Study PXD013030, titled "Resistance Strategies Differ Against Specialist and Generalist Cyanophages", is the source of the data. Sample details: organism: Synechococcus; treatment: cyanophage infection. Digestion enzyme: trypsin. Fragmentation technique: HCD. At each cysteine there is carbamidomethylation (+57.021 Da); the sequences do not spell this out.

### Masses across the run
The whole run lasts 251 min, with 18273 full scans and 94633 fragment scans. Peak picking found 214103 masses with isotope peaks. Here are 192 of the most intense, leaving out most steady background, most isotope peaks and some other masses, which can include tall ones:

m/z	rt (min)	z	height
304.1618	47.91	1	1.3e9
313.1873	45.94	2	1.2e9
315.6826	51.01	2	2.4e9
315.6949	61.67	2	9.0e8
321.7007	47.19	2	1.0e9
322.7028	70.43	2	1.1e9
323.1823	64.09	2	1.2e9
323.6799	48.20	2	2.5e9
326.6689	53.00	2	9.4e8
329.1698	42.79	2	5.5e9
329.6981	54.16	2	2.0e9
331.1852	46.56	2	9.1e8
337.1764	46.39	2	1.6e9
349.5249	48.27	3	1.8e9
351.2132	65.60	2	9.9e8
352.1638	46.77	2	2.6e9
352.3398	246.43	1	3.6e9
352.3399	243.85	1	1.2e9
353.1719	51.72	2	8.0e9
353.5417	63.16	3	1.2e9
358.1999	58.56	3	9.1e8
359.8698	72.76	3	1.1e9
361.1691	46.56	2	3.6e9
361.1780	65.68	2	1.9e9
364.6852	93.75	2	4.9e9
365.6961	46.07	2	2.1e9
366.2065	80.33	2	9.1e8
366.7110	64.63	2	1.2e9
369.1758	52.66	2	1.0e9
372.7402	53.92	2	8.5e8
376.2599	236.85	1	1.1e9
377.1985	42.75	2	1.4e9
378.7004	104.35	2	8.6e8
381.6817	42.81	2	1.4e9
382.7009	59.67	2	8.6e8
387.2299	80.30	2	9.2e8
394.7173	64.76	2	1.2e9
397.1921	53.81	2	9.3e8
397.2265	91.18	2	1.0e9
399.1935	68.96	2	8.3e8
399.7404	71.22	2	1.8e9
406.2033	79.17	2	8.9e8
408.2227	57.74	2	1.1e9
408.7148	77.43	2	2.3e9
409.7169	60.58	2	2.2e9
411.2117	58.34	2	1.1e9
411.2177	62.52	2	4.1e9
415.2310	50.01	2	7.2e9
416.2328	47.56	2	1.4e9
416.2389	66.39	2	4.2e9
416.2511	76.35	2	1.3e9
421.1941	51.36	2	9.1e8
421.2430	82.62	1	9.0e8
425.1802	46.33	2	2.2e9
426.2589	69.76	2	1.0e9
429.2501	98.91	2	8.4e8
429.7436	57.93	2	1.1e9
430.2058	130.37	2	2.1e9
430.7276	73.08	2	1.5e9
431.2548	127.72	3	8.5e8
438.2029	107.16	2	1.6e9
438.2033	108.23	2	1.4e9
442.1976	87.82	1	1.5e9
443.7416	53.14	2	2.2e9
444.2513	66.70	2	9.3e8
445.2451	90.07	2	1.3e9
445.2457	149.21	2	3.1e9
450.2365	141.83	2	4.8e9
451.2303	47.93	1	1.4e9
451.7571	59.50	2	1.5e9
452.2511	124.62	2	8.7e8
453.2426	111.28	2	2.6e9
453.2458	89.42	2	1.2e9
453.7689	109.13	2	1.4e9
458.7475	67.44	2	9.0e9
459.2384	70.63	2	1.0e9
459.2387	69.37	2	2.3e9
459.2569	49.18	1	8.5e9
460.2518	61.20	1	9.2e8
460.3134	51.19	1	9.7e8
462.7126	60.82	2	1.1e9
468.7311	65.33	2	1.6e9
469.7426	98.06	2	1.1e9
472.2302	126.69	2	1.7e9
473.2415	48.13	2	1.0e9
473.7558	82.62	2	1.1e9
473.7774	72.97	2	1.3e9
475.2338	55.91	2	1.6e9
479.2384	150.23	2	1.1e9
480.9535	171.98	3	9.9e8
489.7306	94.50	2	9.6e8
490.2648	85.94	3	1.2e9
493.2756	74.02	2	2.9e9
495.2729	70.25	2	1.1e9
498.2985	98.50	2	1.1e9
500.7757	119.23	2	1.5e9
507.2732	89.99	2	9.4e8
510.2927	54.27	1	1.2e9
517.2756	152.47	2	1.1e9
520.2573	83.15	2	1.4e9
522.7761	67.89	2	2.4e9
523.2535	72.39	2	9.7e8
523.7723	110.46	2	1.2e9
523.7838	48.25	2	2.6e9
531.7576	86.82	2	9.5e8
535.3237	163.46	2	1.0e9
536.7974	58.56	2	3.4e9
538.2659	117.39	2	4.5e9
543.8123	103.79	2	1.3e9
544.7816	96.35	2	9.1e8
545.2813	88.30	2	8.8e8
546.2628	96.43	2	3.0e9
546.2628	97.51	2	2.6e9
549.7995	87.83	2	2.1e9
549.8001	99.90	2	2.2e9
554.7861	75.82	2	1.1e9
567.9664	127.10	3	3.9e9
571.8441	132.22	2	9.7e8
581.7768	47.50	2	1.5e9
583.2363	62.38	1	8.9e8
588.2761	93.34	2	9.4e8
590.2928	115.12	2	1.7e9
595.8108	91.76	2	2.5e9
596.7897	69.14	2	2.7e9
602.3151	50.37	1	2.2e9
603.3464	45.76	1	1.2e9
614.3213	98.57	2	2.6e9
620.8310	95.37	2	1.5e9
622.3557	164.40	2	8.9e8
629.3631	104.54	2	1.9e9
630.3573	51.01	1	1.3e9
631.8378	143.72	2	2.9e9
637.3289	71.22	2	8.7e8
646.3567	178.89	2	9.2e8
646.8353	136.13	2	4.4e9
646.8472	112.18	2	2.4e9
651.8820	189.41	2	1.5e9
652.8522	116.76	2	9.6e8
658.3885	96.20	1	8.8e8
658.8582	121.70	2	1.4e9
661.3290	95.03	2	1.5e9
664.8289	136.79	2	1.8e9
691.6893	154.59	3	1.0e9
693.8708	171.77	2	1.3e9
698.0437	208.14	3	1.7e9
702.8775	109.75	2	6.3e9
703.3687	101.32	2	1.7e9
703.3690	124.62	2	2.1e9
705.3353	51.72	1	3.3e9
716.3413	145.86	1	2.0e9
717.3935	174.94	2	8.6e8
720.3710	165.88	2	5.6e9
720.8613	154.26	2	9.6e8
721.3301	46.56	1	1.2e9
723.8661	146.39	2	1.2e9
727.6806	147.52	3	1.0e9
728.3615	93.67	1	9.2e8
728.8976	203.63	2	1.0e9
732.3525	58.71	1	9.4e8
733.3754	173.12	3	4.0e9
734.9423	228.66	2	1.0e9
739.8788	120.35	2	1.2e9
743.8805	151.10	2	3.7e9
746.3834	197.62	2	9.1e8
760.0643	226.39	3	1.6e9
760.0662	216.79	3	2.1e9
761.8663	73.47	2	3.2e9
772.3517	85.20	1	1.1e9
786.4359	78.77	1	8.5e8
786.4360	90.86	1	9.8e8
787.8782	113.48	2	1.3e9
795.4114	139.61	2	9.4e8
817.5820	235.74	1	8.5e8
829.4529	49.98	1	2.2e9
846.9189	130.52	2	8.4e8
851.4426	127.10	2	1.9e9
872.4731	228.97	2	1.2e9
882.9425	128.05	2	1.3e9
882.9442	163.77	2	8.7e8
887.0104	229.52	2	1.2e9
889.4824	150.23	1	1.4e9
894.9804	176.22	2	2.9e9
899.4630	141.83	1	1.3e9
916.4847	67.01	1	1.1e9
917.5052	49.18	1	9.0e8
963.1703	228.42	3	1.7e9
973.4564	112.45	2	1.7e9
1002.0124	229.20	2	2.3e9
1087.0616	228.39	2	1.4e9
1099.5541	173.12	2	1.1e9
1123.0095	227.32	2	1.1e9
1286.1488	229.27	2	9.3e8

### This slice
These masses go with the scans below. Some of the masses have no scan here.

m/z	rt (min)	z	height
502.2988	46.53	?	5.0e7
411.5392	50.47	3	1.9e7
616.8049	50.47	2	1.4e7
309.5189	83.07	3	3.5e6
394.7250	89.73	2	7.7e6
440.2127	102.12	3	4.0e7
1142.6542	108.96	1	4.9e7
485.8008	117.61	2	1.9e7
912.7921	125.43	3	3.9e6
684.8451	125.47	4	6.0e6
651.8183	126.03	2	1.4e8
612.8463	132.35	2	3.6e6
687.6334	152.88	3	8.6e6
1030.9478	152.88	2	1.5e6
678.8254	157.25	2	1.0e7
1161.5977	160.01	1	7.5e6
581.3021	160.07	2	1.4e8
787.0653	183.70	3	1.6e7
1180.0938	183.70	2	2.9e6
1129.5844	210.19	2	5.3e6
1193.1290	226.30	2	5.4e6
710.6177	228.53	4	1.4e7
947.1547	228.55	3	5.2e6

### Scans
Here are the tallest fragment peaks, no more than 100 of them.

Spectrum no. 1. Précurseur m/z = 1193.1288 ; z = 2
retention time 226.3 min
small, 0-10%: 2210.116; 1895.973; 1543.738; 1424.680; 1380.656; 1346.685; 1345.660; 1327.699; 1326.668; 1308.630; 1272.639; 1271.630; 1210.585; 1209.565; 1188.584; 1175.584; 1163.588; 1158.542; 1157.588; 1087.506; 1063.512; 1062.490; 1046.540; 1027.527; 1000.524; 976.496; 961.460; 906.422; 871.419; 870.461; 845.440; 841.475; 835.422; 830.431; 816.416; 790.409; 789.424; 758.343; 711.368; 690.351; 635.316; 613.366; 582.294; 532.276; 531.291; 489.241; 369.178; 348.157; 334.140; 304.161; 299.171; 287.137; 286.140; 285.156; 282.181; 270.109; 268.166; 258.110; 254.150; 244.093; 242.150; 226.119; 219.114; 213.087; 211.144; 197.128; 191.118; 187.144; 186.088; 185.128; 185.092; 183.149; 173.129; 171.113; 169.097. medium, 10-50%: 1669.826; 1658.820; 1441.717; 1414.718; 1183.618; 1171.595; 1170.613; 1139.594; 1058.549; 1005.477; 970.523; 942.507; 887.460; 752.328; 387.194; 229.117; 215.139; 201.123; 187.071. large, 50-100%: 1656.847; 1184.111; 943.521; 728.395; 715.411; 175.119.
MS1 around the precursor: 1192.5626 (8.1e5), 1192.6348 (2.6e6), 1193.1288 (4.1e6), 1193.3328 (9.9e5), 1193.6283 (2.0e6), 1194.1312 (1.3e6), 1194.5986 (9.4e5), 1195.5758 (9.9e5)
Ranking:
#1 RTEILDLEGGLEDIDLIANER picked at isotope +1 (prob. 99%)
What each peak is:
175.119  y1 +R
304.161  y2 +E
489.241  y4 +AN
715.411  y6 +LI
830.431  y7 +D
943.521  y8 +I
1058.549  y9 +D
1414.718  y13
1543.738  y14 +E
1656.847  y15 +L
387.194  b3 +RTE
613.366  b5 +IL
728.395  b6 +D
841.475  b7 +L
970.523  b8 +E
1027.527  b9 +G
1441.717  b13
1669.826  b15 +ID
835.422  b15^2
1895.973  b17 +LI
2210.116  b20 +ANE
287.137  y2-17
711.368  b6-17
1424.680  b13-17
1183.618  parent-18^2
1184.111  parent-17^2
171.113  int. GL
185.128  int. IA
186.088  int. AN
187.071  int. EG
201.123  int. LD-28
229.117  int. LD
244.093  int. NE
299.171  int. IAN

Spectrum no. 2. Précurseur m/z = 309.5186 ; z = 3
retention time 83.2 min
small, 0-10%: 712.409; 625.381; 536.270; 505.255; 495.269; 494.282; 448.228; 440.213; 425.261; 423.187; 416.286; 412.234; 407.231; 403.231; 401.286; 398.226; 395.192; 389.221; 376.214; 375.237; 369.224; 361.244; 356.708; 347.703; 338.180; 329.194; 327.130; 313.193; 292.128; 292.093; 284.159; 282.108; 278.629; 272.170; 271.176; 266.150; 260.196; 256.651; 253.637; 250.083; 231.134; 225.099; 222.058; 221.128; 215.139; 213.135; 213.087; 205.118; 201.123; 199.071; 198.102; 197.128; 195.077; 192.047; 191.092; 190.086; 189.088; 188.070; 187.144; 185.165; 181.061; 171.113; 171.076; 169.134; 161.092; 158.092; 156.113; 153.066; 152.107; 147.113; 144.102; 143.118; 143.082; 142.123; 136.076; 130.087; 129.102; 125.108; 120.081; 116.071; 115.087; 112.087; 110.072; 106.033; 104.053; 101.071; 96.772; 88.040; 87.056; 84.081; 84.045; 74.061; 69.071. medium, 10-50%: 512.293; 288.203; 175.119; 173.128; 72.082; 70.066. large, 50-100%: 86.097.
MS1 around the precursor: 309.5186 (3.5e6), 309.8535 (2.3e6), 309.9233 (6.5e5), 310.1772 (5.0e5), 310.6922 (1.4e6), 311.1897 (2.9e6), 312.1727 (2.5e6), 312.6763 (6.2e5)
Ranking:
#1 LTSISHLR (prob. 99%)
What each peak is:
175.119  y1 +R
288.203  y2 +L
425.261  y3 +H
213.135  y3^2
512.293  y4 +S
256.651  y4^2
625.381  y5 +I
313.193  y5^2
712.409  y6 +S
356.708  y6^2
407.231  y7^2 +T
215.139  b2 +LT
158.092  y1-17
271.176  y2-17
494.282  y4-18
495.269  y4-17
347.703  y6-18^2
398.226  y7-18^2
197.128  b2-18
284.159  b3-18
187.144  a2
161.092  int. TS-28
171.076  int. TS-18
173.128  int. SI-28
189.088  int. TS
201.123  int. SI
225.099  int. SH
338.180  int. ISH
74.061  imm T
86.097  imm L/I
110.072  imm H
112.087  imm R-17

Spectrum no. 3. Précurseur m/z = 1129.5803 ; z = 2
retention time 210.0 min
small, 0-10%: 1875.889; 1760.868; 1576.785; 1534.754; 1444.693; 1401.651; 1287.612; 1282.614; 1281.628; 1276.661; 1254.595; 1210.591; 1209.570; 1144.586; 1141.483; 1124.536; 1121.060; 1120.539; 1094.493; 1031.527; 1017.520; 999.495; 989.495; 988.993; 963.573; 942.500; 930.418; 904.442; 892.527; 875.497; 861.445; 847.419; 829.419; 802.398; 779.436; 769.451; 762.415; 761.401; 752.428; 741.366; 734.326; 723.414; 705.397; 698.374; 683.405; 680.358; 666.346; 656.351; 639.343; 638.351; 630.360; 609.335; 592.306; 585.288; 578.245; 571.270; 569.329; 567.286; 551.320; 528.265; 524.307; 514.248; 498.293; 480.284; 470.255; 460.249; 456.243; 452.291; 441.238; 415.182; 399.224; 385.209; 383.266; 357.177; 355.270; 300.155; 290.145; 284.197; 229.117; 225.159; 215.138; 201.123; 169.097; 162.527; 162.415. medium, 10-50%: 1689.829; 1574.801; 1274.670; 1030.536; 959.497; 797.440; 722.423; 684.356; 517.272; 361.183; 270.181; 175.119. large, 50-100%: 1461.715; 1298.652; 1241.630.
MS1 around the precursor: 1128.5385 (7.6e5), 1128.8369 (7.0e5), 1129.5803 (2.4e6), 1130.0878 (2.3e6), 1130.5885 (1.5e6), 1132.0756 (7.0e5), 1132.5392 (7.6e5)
Ranking:
#1 VGLLDADIYGPNAPTMLGVADR (prob. 99%)
What each peak is:
175.119  y1 +R
290.145  y2 +D
361.183  y3 +A
460.249  y4 +V
517.272  y5 +G
630.360  y6 +L
761.401  y7 +M
959.497  y9 +PT
1030.536  y10 +A
1144.586  y11 +N
1241.630  y12 +P
1298.652  y13 +G
1461.715  y14 +Y
1574.801  y15 +I
1689.829  y16 +D
1760.868  y17 +A
1875.889  y18 +D
270.181  b3 +VGL
383.266  b4 +L
498.293  b5 +D
569.329  b6 +A
684.356  b7 +D
797.440  b8 +I
1017.520  b10 +YG
1444.693  y14-17
480.284  b5-18
551.320  b6-18
666.346  b7-18
779.436  b8-18
942.500  b9-18
355.270  a4
1121.060  parent-17^2
169.097  int. AP
201.123  int. LD-28
229.117  int. LD
284.197  int. GLL
300.155  int. LDA
399.224  int. GLLD
415.182  int. LDAD

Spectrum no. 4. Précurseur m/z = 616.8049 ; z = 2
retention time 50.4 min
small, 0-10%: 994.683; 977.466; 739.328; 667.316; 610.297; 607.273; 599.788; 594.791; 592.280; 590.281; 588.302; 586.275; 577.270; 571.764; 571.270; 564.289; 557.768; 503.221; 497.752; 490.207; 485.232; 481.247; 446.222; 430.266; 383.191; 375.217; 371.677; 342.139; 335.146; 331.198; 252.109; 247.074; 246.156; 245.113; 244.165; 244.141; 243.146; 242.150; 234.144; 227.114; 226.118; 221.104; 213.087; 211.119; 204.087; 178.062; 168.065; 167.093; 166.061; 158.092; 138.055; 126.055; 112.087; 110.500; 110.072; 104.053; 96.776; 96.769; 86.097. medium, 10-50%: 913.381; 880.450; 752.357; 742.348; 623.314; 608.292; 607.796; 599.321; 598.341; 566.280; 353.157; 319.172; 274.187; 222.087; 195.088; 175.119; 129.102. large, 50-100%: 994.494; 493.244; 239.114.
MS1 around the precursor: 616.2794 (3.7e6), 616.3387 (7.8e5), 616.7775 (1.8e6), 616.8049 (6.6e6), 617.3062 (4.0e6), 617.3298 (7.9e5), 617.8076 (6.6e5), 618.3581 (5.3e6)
Ranking:
#1 THNKEETFAR (prob. 99%)
What each peak is:
175.119  y1 +R
246.156  y2 +A
623.314  y5 +ETF
752.357  y6 +E
880.450  y7 +K
994.494  y8 +N
497.752  y8^2
566.280  y9^2 +H
239.114  b2 +TH
353.157  b3 +N
481.247  b4 +K
610.297  b5 +E
158.092  y1-17
977.466  y8-17
557.768  y9-17^2
221.104  b2-18
335.146  b3-18
592.280  b5-18
211.119  a2
607.796  parent-18^2
608.292  parent-17^2
243.146  int. NK
252.109  int. HN
110.072  imm H
112.087  imm R-17

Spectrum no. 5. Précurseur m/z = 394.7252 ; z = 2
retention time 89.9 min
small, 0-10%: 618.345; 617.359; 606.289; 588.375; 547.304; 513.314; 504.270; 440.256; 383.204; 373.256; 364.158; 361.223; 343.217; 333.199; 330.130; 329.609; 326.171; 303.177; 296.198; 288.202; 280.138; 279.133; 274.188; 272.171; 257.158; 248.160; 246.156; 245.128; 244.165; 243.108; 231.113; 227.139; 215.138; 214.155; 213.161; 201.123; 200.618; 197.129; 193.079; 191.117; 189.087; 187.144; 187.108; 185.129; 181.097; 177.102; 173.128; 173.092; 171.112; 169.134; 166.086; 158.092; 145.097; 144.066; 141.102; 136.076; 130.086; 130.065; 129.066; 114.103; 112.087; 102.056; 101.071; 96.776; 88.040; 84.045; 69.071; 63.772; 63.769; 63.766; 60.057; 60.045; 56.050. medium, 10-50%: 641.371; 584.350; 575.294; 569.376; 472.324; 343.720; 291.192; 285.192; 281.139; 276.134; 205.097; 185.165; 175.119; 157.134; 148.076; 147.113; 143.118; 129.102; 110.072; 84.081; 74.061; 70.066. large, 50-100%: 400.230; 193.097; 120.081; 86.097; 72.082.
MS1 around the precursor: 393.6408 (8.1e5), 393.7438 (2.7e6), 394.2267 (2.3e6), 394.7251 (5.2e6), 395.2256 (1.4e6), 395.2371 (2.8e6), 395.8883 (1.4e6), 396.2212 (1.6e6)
Ranking:
#1 FGAIPQR (prob. 99%)
What each peak is:
175.119  y1 +R
303.177  y2 +Q
400.230  y3 +P
513.314  y4 +I
257.158  y4^2
584.350  y5 +A
641.371  y6 +G
205.097  b2 +FG
276.134  b3 +A
158.092  y1-17
383.204  y3-17
177.102  a2
70.066  imm P
84.045  imm Q-17
86.097  imm L/I
101.071  imm Q
112.087  imm R-17
120.081  imm F

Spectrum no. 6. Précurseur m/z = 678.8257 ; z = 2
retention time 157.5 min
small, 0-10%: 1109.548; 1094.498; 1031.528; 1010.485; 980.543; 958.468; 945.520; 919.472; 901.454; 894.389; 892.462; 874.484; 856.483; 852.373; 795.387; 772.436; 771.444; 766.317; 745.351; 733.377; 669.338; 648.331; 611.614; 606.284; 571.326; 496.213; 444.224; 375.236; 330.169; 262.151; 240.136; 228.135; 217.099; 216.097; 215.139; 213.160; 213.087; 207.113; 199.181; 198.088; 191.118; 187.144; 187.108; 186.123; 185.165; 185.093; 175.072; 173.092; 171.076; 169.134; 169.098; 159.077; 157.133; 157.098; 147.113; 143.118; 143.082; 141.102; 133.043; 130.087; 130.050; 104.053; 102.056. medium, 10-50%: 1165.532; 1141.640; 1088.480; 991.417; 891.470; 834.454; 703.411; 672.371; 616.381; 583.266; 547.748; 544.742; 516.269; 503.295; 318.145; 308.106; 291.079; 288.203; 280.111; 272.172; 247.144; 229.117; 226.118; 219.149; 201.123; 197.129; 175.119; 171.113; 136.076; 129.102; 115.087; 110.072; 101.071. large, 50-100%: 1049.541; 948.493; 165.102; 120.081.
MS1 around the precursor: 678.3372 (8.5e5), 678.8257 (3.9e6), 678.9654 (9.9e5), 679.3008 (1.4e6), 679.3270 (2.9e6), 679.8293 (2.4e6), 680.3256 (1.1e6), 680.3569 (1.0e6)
Ranking:
#1 FCTGGMSLGALSR (prob. 99%)
What each peak is:
175.119  y1 +R
262.151  y2 +S
375.236  y3 +L
503.295  y5 +GA
616.381  y6 +L
703.411  y7 +S
834.454  y8 +M
891.470  y9 +G
948.493  y10 +G
1049.541  y11 +T
308.106  b2 +FC
1031.528  y11-18
516.269  y11-18^2
280.111  a2
198.088  int. TGG-18
216.097  int. TGG
104.053  imm M
120.081  imm F
133.043  imm C(cam)

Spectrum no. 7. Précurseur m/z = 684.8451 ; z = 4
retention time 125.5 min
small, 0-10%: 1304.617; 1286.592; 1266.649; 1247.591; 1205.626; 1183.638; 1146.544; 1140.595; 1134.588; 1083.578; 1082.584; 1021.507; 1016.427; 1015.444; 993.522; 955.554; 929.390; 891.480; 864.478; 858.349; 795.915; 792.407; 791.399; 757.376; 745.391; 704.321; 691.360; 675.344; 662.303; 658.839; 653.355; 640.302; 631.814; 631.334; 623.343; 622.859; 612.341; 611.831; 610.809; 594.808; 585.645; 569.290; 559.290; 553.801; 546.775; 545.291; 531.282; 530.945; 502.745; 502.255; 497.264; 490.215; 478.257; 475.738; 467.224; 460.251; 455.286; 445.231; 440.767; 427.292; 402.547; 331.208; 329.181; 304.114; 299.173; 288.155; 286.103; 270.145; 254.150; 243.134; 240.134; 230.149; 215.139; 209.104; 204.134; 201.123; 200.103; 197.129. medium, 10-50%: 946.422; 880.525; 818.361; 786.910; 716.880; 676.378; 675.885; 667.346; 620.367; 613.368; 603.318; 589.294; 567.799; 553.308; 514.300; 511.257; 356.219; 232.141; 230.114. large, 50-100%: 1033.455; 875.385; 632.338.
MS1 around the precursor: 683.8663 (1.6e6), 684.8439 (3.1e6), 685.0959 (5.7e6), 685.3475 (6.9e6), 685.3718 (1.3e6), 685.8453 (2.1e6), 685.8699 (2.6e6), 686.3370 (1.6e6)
Ranking:
#1 HAKPISDSNAIAQVGTISAGNDEEVGR (prob. 99%)
What each peak is:
232.141  y2 +GR
331.208  y3 +V
460.251  y4 +E
589.294  y5 +E
704.321  y6 +D
818.361  y7 +N
875.385  y8 +G
946.422  y9 +A
1033.455  y10 +S
1146.544  y11 +I
1247.591  y12 +T
1304.617  y13 +G
209.104  b2 +HA
475.738  b9^2
1021.507  b10 +A
511.257  b10^2
1134.588  b11 +I
567.799  b11^2
1205.626  b12 +A
603.318  b12^2
402.547  b12^3
667.346  b13^2 +Q
445.231  b13^3
716.880  b14^2 +V
478.257  b14^3
745.391  b15^2 +G
497.264  b15^3
795.915  b16^2 +T
530.945  b16^3
929.390  y9-17
1015.444  y10-18
1016.427  y10-17
1286.592  y13-18
467.224  b9-17^2
502.255  b10-18^2
502.745  b10-17^2
559.290  b11-17^2
594.808  b12-17^2
658.839  b13-17^2
786.910  b16-18^2
197.129  int. TI-18
200.103  int. AQ
201.123  int. IS
215.139  int. TI
299.173  int. NAI
329.181  int. ISAG
531.282  b16^3 M+1

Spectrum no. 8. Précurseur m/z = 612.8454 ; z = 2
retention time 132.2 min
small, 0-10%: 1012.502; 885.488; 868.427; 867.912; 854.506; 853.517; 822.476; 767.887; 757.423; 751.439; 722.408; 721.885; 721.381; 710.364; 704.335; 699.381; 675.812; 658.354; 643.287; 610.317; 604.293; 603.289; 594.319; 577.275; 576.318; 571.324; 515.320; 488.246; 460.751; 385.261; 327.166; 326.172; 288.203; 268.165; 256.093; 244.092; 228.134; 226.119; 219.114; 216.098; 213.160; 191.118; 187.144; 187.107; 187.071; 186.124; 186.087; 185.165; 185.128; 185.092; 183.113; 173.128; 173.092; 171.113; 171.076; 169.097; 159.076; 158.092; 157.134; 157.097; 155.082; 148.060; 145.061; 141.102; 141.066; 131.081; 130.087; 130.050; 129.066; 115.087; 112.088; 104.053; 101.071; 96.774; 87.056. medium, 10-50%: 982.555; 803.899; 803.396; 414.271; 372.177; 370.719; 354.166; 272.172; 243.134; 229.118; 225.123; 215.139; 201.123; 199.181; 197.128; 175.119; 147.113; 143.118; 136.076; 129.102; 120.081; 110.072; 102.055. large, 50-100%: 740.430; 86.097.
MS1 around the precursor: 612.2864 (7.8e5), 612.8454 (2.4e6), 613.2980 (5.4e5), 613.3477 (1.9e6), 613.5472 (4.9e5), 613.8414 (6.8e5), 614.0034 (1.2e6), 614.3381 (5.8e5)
Ranking:
#1 EIEIPQTPAVK (prob. 99%)
What each peak is:
147.113  y1 +K
414.271  y4 +PAV
515.320  y5 +T
740.430  y7 +PQ
370.719  y7^2
853.517  y8 +I
982.555  y9 +E
243.134  b2 +EI
372.177  b3 +E
129.102  y1-18
130.087  y1-17
225.123  b2-18
354.166  b3-18
102.055  a1
215.139  a2
141.102  int. PA-28
143.118  int. AV-28
169.097  int. PA
171.113  int. AV
226.119  int. PQ
268.165  int. PAV
327.166  int. PQT
86.097  imm L/I
101.071  imm Q

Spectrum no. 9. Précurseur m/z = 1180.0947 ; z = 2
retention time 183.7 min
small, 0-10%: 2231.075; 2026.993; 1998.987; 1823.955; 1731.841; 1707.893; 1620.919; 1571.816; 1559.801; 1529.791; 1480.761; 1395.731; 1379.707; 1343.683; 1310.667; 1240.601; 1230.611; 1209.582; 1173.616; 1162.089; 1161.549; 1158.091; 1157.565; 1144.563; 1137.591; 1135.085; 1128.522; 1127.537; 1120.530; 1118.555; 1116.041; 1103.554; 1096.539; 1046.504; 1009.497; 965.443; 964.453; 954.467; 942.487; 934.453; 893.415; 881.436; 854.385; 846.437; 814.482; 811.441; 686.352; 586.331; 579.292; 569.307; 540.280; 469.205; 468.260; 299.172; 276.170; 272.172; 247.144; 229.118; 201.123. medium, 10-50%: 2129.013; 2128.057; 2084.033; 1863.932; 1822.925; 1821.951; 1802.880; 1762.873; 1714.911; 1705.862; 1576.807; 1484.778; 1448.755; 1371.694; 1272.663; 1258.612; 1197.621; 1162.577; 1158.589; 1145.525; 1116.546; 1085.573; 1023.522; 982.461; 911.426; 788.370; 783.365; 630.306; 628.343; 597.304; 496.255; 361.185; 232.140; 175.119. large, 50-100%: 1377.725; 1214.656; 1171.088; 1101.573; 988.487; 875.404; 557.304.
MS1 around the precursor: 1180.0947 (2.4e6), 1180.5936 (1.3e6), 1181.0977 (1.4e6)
Ranking:
#1 KFGYTGEQAYLLLSCAPVEGR (prob. 99%)
What each peak is:
175.119  y1 +R
232.140  y2 +G
361.185  y3 +E
557.304  y5 +PV
628.343  y6 +A
788.370  y7 +C
875.404  y8 +S
988.487  y9 +L
1101.573  y10 +L
1214.656  y11 +L
1377.725  y12 +Y
1448.755  y13 +A
1576.807  y14 +Q
1705.862  y15 +E
1762.873  y16 +G
1863.932  y17 +T
2026.993  y18 +Y
2084.033  y19 +G
2231.075  y20 +F
1116.041  y20^2
276.170  b2 +KF
496.255  b4 +GY
597.304  b5 +T
783.365  b7 +GE
911.426  b8 +Q
982.461  b9 +A
1145.525  b10 +Y
1258.612  b11 +L
1371.694  b12 +L
686.352  b12^2
1484.778  b13 +L
1571.816  b14 +S
1731.841  b15 +C
1802.880  b16 +A
1998.987  b18 +PV
2128.057  b19 +E
540.280  y5-17
1197.621  y11-17
1559.801  y14-17
579.292  b5-18
893.415  b8-18
964.453  b9-18
965.443  b9-17
1240.601  b11-18
468.260  a4
569.307  a5
954.467  a9
1230.611  a11
1171.088  parent-18^2
201.123  int. LS
229.118  int. VE
469.205  int. FGYT
1116.546  y20^2 M+1

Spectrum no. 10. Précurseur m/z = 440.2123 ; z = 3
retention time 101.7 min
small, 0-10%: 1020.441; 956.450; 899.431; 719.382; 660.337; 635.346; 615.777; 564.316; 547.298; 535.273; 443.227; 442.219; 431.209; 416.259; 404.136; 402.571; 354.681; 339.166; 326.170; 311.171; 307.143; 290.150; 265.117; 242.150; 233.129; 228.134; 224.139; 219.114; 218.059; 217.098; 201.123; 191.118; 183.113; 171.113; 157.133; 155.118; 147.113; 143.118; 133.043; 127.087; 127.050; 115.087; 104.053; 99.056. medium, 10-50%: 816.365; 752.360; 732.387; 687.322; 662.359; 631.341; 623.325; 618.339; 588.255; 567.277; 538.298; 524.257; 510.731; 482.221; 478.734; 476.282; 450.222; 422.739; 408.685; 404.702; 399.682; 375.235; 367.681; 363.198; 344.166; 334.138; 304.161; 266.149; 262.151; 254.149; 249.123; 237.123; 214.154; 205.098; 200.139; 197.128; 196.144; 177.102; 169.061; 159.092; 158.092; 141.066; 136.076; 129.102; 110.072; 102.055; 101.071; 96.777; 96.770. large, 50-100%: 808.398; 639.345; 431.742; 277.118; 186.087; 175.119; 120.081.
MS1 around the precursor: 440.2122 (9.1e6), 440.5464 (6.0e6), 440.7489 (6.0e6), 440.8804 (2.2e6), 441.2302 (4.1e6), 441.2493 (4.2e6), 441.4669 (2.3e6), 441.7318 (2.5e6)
Ranking:
#1 ANIGFEVM[+15.9949]HER (prob. 50%)
#2 ANLGFEVM[+15.9949]HER (prob. 50%)
The I/L forms fit the peaks equally well.
What each peak is for the leading candidate:
175.119  y1 +R
304.161  y2 +E
588.255  y4 +M[+15.9949]H
687.322  y5 +V
344.166  y5^2
816.365  y6 +E
408.685  y6^2
482.221  y7^2 +F
510.731  y8^2 +G
567.277  y9^2 +I
186.087  b2 +AN
524.257  y4-64
623.325  y5-64
399.682  y6-18^2
899.431  y7-64
450.222  y7-64^2
478.734  y8-64^2
535.273  y9-64^2
615.777  y10-17^2
169.061  b2-17
339.166  b4-17
158.092  a2
334.138  int. GFE
102.055  imm E
104.053  imm M
110.072  imm H
120.081  imm F

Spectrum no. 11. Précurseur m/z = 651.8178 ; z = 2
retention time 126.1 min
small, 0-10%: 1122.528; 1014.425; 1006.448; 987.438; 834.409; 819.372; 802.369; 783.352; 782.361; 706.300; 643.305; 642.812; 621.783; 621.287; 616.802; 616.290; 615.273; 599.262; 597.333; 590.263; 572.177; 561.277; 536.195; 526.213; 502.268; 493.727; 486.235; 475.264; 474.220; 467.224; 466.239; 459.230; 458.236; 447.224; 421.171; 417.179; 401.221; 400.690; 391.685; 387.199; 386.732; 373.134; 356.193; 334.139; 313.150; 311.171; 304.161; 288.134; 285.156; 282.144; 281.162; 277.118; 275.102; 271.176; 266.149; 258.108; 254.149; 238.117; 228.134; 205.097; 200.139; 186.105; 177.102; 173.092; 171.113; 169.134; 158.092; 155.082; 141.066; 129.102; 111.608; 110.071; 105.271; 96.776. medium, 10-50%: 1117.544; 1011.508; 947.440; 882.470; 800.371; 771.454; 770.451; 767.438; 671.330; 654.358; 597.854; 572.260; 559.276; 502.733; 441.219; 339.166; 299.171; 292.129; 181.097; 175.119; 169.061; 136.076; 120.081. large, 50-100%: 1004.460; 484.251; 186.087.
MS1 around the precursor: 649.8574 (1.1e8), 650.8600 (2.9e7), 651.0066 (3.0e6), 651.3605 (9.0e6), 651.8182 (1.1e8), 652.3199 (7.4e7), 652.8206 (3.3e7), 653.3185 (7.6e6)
Ranking:
#1 ANIGFEVMHER (prob. 50%)
#2 ANLGFEVMHER (prob. 50%)
The I/L forms fit the peaks equally well.
What each peak is for the leading candidate:
175.119  y1 +R
304.161  y2 +E
441.219  y3 +H
572.260  y4 +M
671.330  y5 +V
800.371  y6 +E
400.690  y6^2
947.440  y7 +F
474.220  y7^2
1004.460  y8 +G
502.733  y8^2
1117.544  y9 +I
559.276  y9^2
186.087  b2 +AN
299.171  b3 +I
356.193  b4 +G
782.361  y6-18
783.352  y6-17
391.685  y6-18^2
987.438  y8-17
493.727  y8-18^2
169.061  b2-17
281.162  b3-18
282.144  b3-17
339.166  b4-17
486.235  b5-17
615.273  b6-17
158.092  a2
271.176  a3
642.812  parent-18^2
643.305  parent-17^2
171.113  int. IG
177.102  int. GF-28
200.139  int. NI-28
205.097  int. GF
228.134  int. NI
277.118  int. FE
285.156  int. NIG
334.139  int. GFE
447.224  int. IGFE
110.071  imm H
120.081  imm F

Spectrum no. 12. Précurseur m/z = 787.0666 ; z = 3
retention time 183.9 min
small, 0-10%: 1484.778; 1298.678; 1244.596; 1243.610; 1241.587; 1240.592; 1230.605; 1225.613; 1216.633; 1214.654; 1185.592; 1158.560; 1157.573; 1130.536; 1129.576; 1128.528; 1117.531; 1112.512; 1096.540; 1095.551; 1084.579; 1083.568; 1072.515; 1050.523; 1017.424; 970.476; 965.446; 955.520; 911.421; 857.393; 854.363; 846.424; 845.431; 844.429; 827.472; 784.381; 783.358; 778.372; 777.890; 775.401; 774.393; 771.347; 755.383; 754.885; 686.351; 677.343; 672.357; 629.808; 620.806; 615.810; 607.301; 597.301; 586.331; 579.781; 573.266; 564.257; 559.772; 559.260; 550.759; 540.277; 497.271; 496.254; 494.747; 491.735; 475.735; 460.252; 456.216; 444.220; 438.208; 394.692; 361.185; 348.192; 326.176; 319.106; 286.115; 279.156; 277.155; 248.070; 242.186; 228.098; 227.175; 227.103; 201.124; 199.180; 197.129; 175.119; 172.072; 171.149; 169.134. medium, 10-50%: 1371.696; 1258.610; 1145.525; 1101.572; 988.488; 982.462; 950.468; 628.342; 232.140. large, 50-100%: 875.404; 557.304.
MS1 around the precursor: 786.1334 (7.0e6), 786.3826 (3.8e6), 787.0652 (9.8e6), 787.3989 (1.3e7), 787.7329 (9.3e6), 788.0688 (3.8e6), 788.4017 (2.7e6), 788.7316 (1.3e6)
Same neutral mass as scan 9, at another charge and at about the same time. Recurring here: scan 9's y2, y3, y5, y6, y8, y9, y10 and y11.
Ranking:
#1 KFGYTGEQAYLLLSCAPVEGR (prob. 99%)
What each peak is:
175.119  y1 +R
232.140  y2 +G
361.185  y3 +E
460.252  y4 +V
557.304  y5 +P
279.156  y5^2
628.342  y6 +A
394.692  y7^2 +C
875.404  y8 +S
438.208  y8^2
988.488  y9 +L
494.747  y9^2
1101.572  y10 +L
1214.654  y11 +L
496.254  b4
597.301  b5 +T
911.421  b8 +GEQ
456.216  b8^2
982.462  b9 +A
491.735  b9^2
1145.525  b10 +Y
573.266  b10^2
1258.610  b11 +L
629.808  b11^2
1371.696  b12 +L
686.351  b12^2
1484.778  b13 +L
950.468  b17^2
540.277  y5-17
771.347  y7-17
857.393  y8-18
970.476  y9-18
1083.568  y10-18
844.429  y15-18^2
564.257  b10-18^2
1240.592  b11-18
1241.587  b11-17
620.806  b11-18^2
677.343  b12-18^2
777.890  b14-17^2
1117.531  a10
169.134  int. PV-28
197.129  int. PV
199.180  int. LL-28
201.124  int. LS
227.175  int. LL
248.070  int. SC
277.155  int. YL
319.106  int. SCA
348.192  int. AYL
1084.579  y10-18 M+1

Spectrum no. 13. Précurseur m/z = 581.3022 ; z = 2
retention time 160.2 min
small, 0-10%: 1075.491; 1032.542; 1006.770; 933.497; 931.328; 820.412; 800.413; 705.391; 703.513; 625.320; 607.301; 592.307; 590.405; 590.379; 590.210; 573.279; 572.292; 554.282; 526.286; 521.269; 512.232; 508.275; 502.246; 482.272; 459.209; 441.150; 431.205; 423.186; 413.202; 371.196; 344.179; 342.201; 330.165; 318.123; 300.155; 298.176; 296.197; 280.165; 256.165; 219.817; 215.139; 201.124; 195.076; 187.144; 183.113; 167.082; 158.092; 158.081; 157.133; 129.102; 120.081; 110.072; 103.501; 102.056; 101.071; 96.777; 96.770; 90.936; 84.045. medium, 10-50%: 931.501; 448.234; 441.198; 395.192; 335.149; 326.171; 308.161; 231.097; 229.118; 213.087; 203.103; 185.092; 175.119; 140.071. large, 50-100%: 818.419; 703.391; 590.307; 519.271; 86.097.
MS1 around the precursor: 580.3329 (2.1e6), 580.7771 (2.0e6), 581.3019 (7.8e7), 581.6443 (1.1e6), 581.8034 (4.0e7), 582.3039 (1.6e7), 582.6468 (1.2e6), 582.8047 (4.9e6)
Ranking:
#1 Q[+0.9840]TLDLAALCR (prob. 99%)
What each peak is:
175.119  y1 +R
335.149  y2 +C
448.234  y3 +L
519.271  y4 +A
590.307  y5 +A
703.391  y6 +L
818.419  y7 +D
931.501  y8 +L
1032.542  y9 +T
231.097  b2 +Q[+0.9840]T
344.179  b3 +L
459.209  b4 +D
572.292  b5 +L
158.092  y1-17
318.123  y2-17
431.205  y3-17
502.246  y4-17
573.279  y5-17
800.413  y7-18
213.087  b2-18
326.171  b3-18
441.198  b4-18
554.282  b5-18
625.320  b6-18
102.056  a1
203.103  a2
187.144  int. TL-28
201.124  int. LD-28
215.139  int. TL
229.118  int. LD
256.165  int. LAA
300.155  int. DLA
330.165  int. TLD
342.201  int. LDL
86.097  imm L/I

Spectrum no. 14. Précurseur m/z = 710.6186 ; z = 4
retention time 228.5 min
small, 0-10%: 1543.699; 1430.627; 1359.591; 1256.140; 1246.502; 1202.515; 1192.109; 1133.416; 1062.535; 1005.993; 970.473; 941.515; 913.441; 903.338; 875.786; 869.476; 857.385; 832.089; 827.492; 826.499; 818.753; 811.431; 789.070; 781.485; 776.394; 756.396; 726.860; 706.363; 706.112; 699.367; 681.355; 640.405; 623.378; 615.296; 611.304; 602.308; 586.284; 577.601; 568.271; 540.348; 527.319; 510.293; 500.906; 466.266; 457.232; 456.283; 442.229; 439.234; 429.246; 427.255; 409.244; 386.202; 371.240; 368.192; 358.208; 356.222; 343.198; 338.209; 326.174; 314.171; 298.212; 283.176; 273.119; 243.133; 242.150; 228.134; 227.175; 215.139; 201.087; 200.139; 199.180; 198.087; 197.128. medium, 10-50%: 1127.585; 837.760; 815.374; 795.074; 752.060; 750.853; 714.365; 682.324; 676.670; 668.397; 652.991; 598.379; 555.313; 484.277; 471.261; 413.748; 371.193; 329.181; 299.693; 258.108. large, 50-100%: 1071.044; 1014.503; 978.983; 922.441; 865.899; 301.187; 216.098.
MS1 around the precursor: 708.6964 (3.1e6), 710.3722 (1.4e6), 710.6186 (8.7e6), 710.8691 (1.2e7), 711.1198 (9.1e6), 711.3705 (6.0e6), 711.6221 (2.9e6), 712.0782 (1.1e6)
Ranking:
#1 TGGIGAELIALITEHCFDDLDARPVR (prob. 99%)
What each peak is:
371.240  y3 +PVR
598.379  y5 +AR
299.693  y5^2
413.748  y7^2 +LD
941.515  y8 +D
471.261  y8^2
602.308  y10^2 +FD
682.324  y11^2 +C
750.853  y12^2 +H
500.906  y12^3
815.374  y13^2 +E
865.899  y14^2 +T
577.601  y14^3
922.441  y15^2 +I
615.296  y15^3
978.983  y16^2 +L
652.991  y16^3
1014.503  y17^2 +A
676.670  y17^3
1071.044  y18^2 +I
714.365  y18^3
1127.585  y19^2 +L
752.060  y19^3
1192.109  y20^2 +E
795.074  y20^3
818.753  y21^3 +A
1256.140  y22^2 +G
837.760  y22^3
216.098  b3 +TGG
329.181  b4 +I
386.202  b5 +G
586.284  b7 +AE
699.367  b8 +L
857.385  y14-17^2
913.441  y15-18^2
970.473  y16-17^2
1005.993  y17-17^2
1062.535  y18-17^2
198.087  b3-18
368.192  b5-18
439.234  b6-18
568.271  b7-18
681.355  b8-18
301.187  a4
358.208  a5
706.112  parent-18^4
706.363  parent-17^4
197.128  int. PV
199.180  int. LI-28
201.087  int. AE
215.139  int. IT
227.175  int. LI
228.134  int. GGI
242.150  int. IGA
243.133  int. EL
258.108  int. GAE
298.212  int. LIA
314.171  int. AEL
371.193  int. IGAE
427.255  int. AELI

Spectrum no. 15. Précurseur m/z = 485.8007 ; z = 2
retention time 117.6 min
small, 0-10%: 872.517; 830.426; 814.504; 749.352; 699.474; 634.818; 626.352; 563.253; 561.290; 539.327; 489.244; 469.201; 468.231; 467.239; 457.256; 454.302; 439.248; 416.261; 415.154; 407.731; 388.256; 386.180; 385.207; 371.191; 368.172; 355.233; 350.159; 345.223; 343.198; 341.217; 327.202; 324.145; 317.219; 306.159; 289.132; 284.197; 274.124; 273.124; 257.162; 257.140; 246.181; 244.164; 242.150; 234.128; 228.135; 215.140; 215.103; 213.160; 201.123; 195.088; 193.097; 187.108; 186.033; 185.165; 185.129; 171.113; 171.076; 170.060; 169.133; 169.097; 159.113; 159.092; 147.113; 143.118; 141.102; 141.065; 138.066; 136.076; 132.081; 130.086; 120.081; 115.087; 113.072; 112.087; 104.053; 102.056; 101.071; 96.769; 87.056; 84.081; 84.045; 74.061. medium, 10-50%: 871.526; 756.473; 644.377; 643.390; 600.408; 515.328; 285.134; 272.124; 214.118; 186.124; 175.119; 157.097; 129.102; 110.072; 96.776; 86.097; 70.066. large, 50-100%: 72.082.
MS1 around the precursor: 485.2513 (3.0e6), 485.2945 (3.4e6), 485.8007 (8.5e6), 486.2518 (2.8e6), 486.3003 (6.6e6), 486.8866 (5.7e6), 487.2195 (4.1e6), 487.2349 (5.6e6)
Ranking:
#1 VGDVIVAAVK (prob. 99%)
What each peak is:
147.113  y1 +K
246.181  y2 +V
317.219  y3 +A
388.256  y4 +A
244.164  y5^2 +V
600.408  y6 +I
699.474  y7 +V
814.504  y8 +D
871.526  y9 +G
157.097  b2 +VG
272.124  b3 +D
371.191  b4 +V
130.086  y1-17
129.102  a2
343.198  a4
242.150  int. VAA
284.197  int. IVA
341.217  int. VAAV
355.233  int. IVAA
385.207  int. GDVI
72.082  imm V
84.081  imm K-17
86.097  imm L/I

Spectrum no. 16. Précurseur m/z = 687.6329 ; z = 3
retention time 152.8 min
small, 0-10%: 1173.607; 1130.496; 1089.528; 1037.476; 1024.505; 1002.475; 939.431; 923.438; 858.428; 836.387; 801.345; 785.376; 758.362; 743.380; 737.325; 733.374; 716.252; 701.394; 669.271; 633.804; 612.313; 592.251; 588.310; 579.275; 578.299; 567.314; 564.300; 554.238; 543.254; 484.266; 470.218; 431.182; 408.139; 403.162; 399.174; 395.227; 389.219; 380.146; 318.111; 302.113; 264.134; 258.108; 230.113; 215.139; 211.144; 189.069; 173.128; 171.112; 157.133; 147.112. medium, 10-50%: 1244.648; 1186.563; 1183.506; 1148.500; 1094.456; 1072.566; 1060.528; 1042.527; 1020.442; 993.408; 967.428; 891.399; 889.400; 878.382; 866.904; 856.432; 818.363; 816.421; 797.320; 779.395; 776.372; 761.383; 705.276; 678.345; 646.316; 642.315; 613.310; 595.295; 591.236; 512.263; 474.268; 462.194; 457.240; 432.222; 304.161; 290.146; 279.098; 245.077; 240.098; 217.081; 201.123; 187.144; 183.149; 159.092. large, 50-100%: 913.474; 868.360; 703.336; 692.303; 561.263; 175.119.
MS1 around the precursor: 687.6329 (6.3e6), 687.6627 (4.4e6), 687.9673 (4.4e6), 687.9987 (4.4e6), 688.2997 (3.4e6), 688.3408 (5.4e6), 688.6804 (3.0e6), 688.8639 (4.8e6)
Ranking:
#1 MGEVHDGAAVTDWMEQER (prob. 99%)
What each peak is:
175.119  y1 +R
304.161  y2 +E
432.222  y3 +Q
561.263  y4 +E
692.303  y5 +M
878.382  y6 +W
993.408  y7 +D
1094.456  y8 +T
189.069  b2 +MG
318.111  b3 +E
554.238  b5 +VH
669.271  b6 +D
797.320  b8 +GA
868.360  b9 +A
967.428  b10 +V
1183.506  b12 +TD
592.251  b12^2
543.254  y4-18
431.182  y6-17^2
939.431  a10
403.162  int. TDW
159.092  imm W

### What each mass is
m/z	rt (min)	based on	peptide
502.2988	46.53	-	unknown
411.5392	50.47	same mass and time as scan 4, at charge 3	THNKEETFAR
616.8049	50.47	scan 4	THNKEETFAR
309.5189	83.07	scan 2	LTSISHLR
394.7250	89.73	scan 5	FGAIPQR
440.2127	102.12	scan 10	ANIGFEVM[+15.9949]HER (I or L uncertain)
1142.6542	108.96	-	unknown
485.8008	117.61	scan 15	VGDVIVAAVK
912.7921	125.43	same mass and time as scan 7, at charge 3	HAKPISDSNAIAQVGTISAGNDEEVGR
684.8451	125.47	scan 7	HAKPISDSNAIAQVGTISAGNDEEVGR
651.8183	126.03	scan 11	ANIGFEVMHER (I or L uncertain)
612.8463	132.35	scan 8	EIEIPQTPAVK
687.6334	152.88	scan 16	MGEVHDGAAVTDWMEQER
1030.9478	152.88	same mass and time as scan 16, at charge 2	MGEVHDGAAVTDWMEQER
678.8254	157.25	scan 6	FCTGGMSLGALSR
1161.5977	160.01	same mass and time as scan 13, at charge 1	Q[+0.9840]TLDLAALCR
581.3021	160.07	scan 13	Q[+0.9840]TLDLAALCR
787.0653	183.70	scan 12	KFGYTGEQAYLLLSCAPVEGR
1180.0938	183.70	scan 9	KFGYTGEQAYLLLSCAPVEGR
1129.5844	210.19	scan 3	VGLLDADIYGPNAPTMLGVADR
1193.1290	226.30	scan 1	RTEILDLEGGLEDIDLIANER picked at isotope +1
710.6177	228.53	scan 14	TGGIGAELIALITEHCFDDLDARPVR
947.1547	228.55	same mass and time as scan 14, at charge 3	TGGIGAELIALITEHCFDDLDARPVR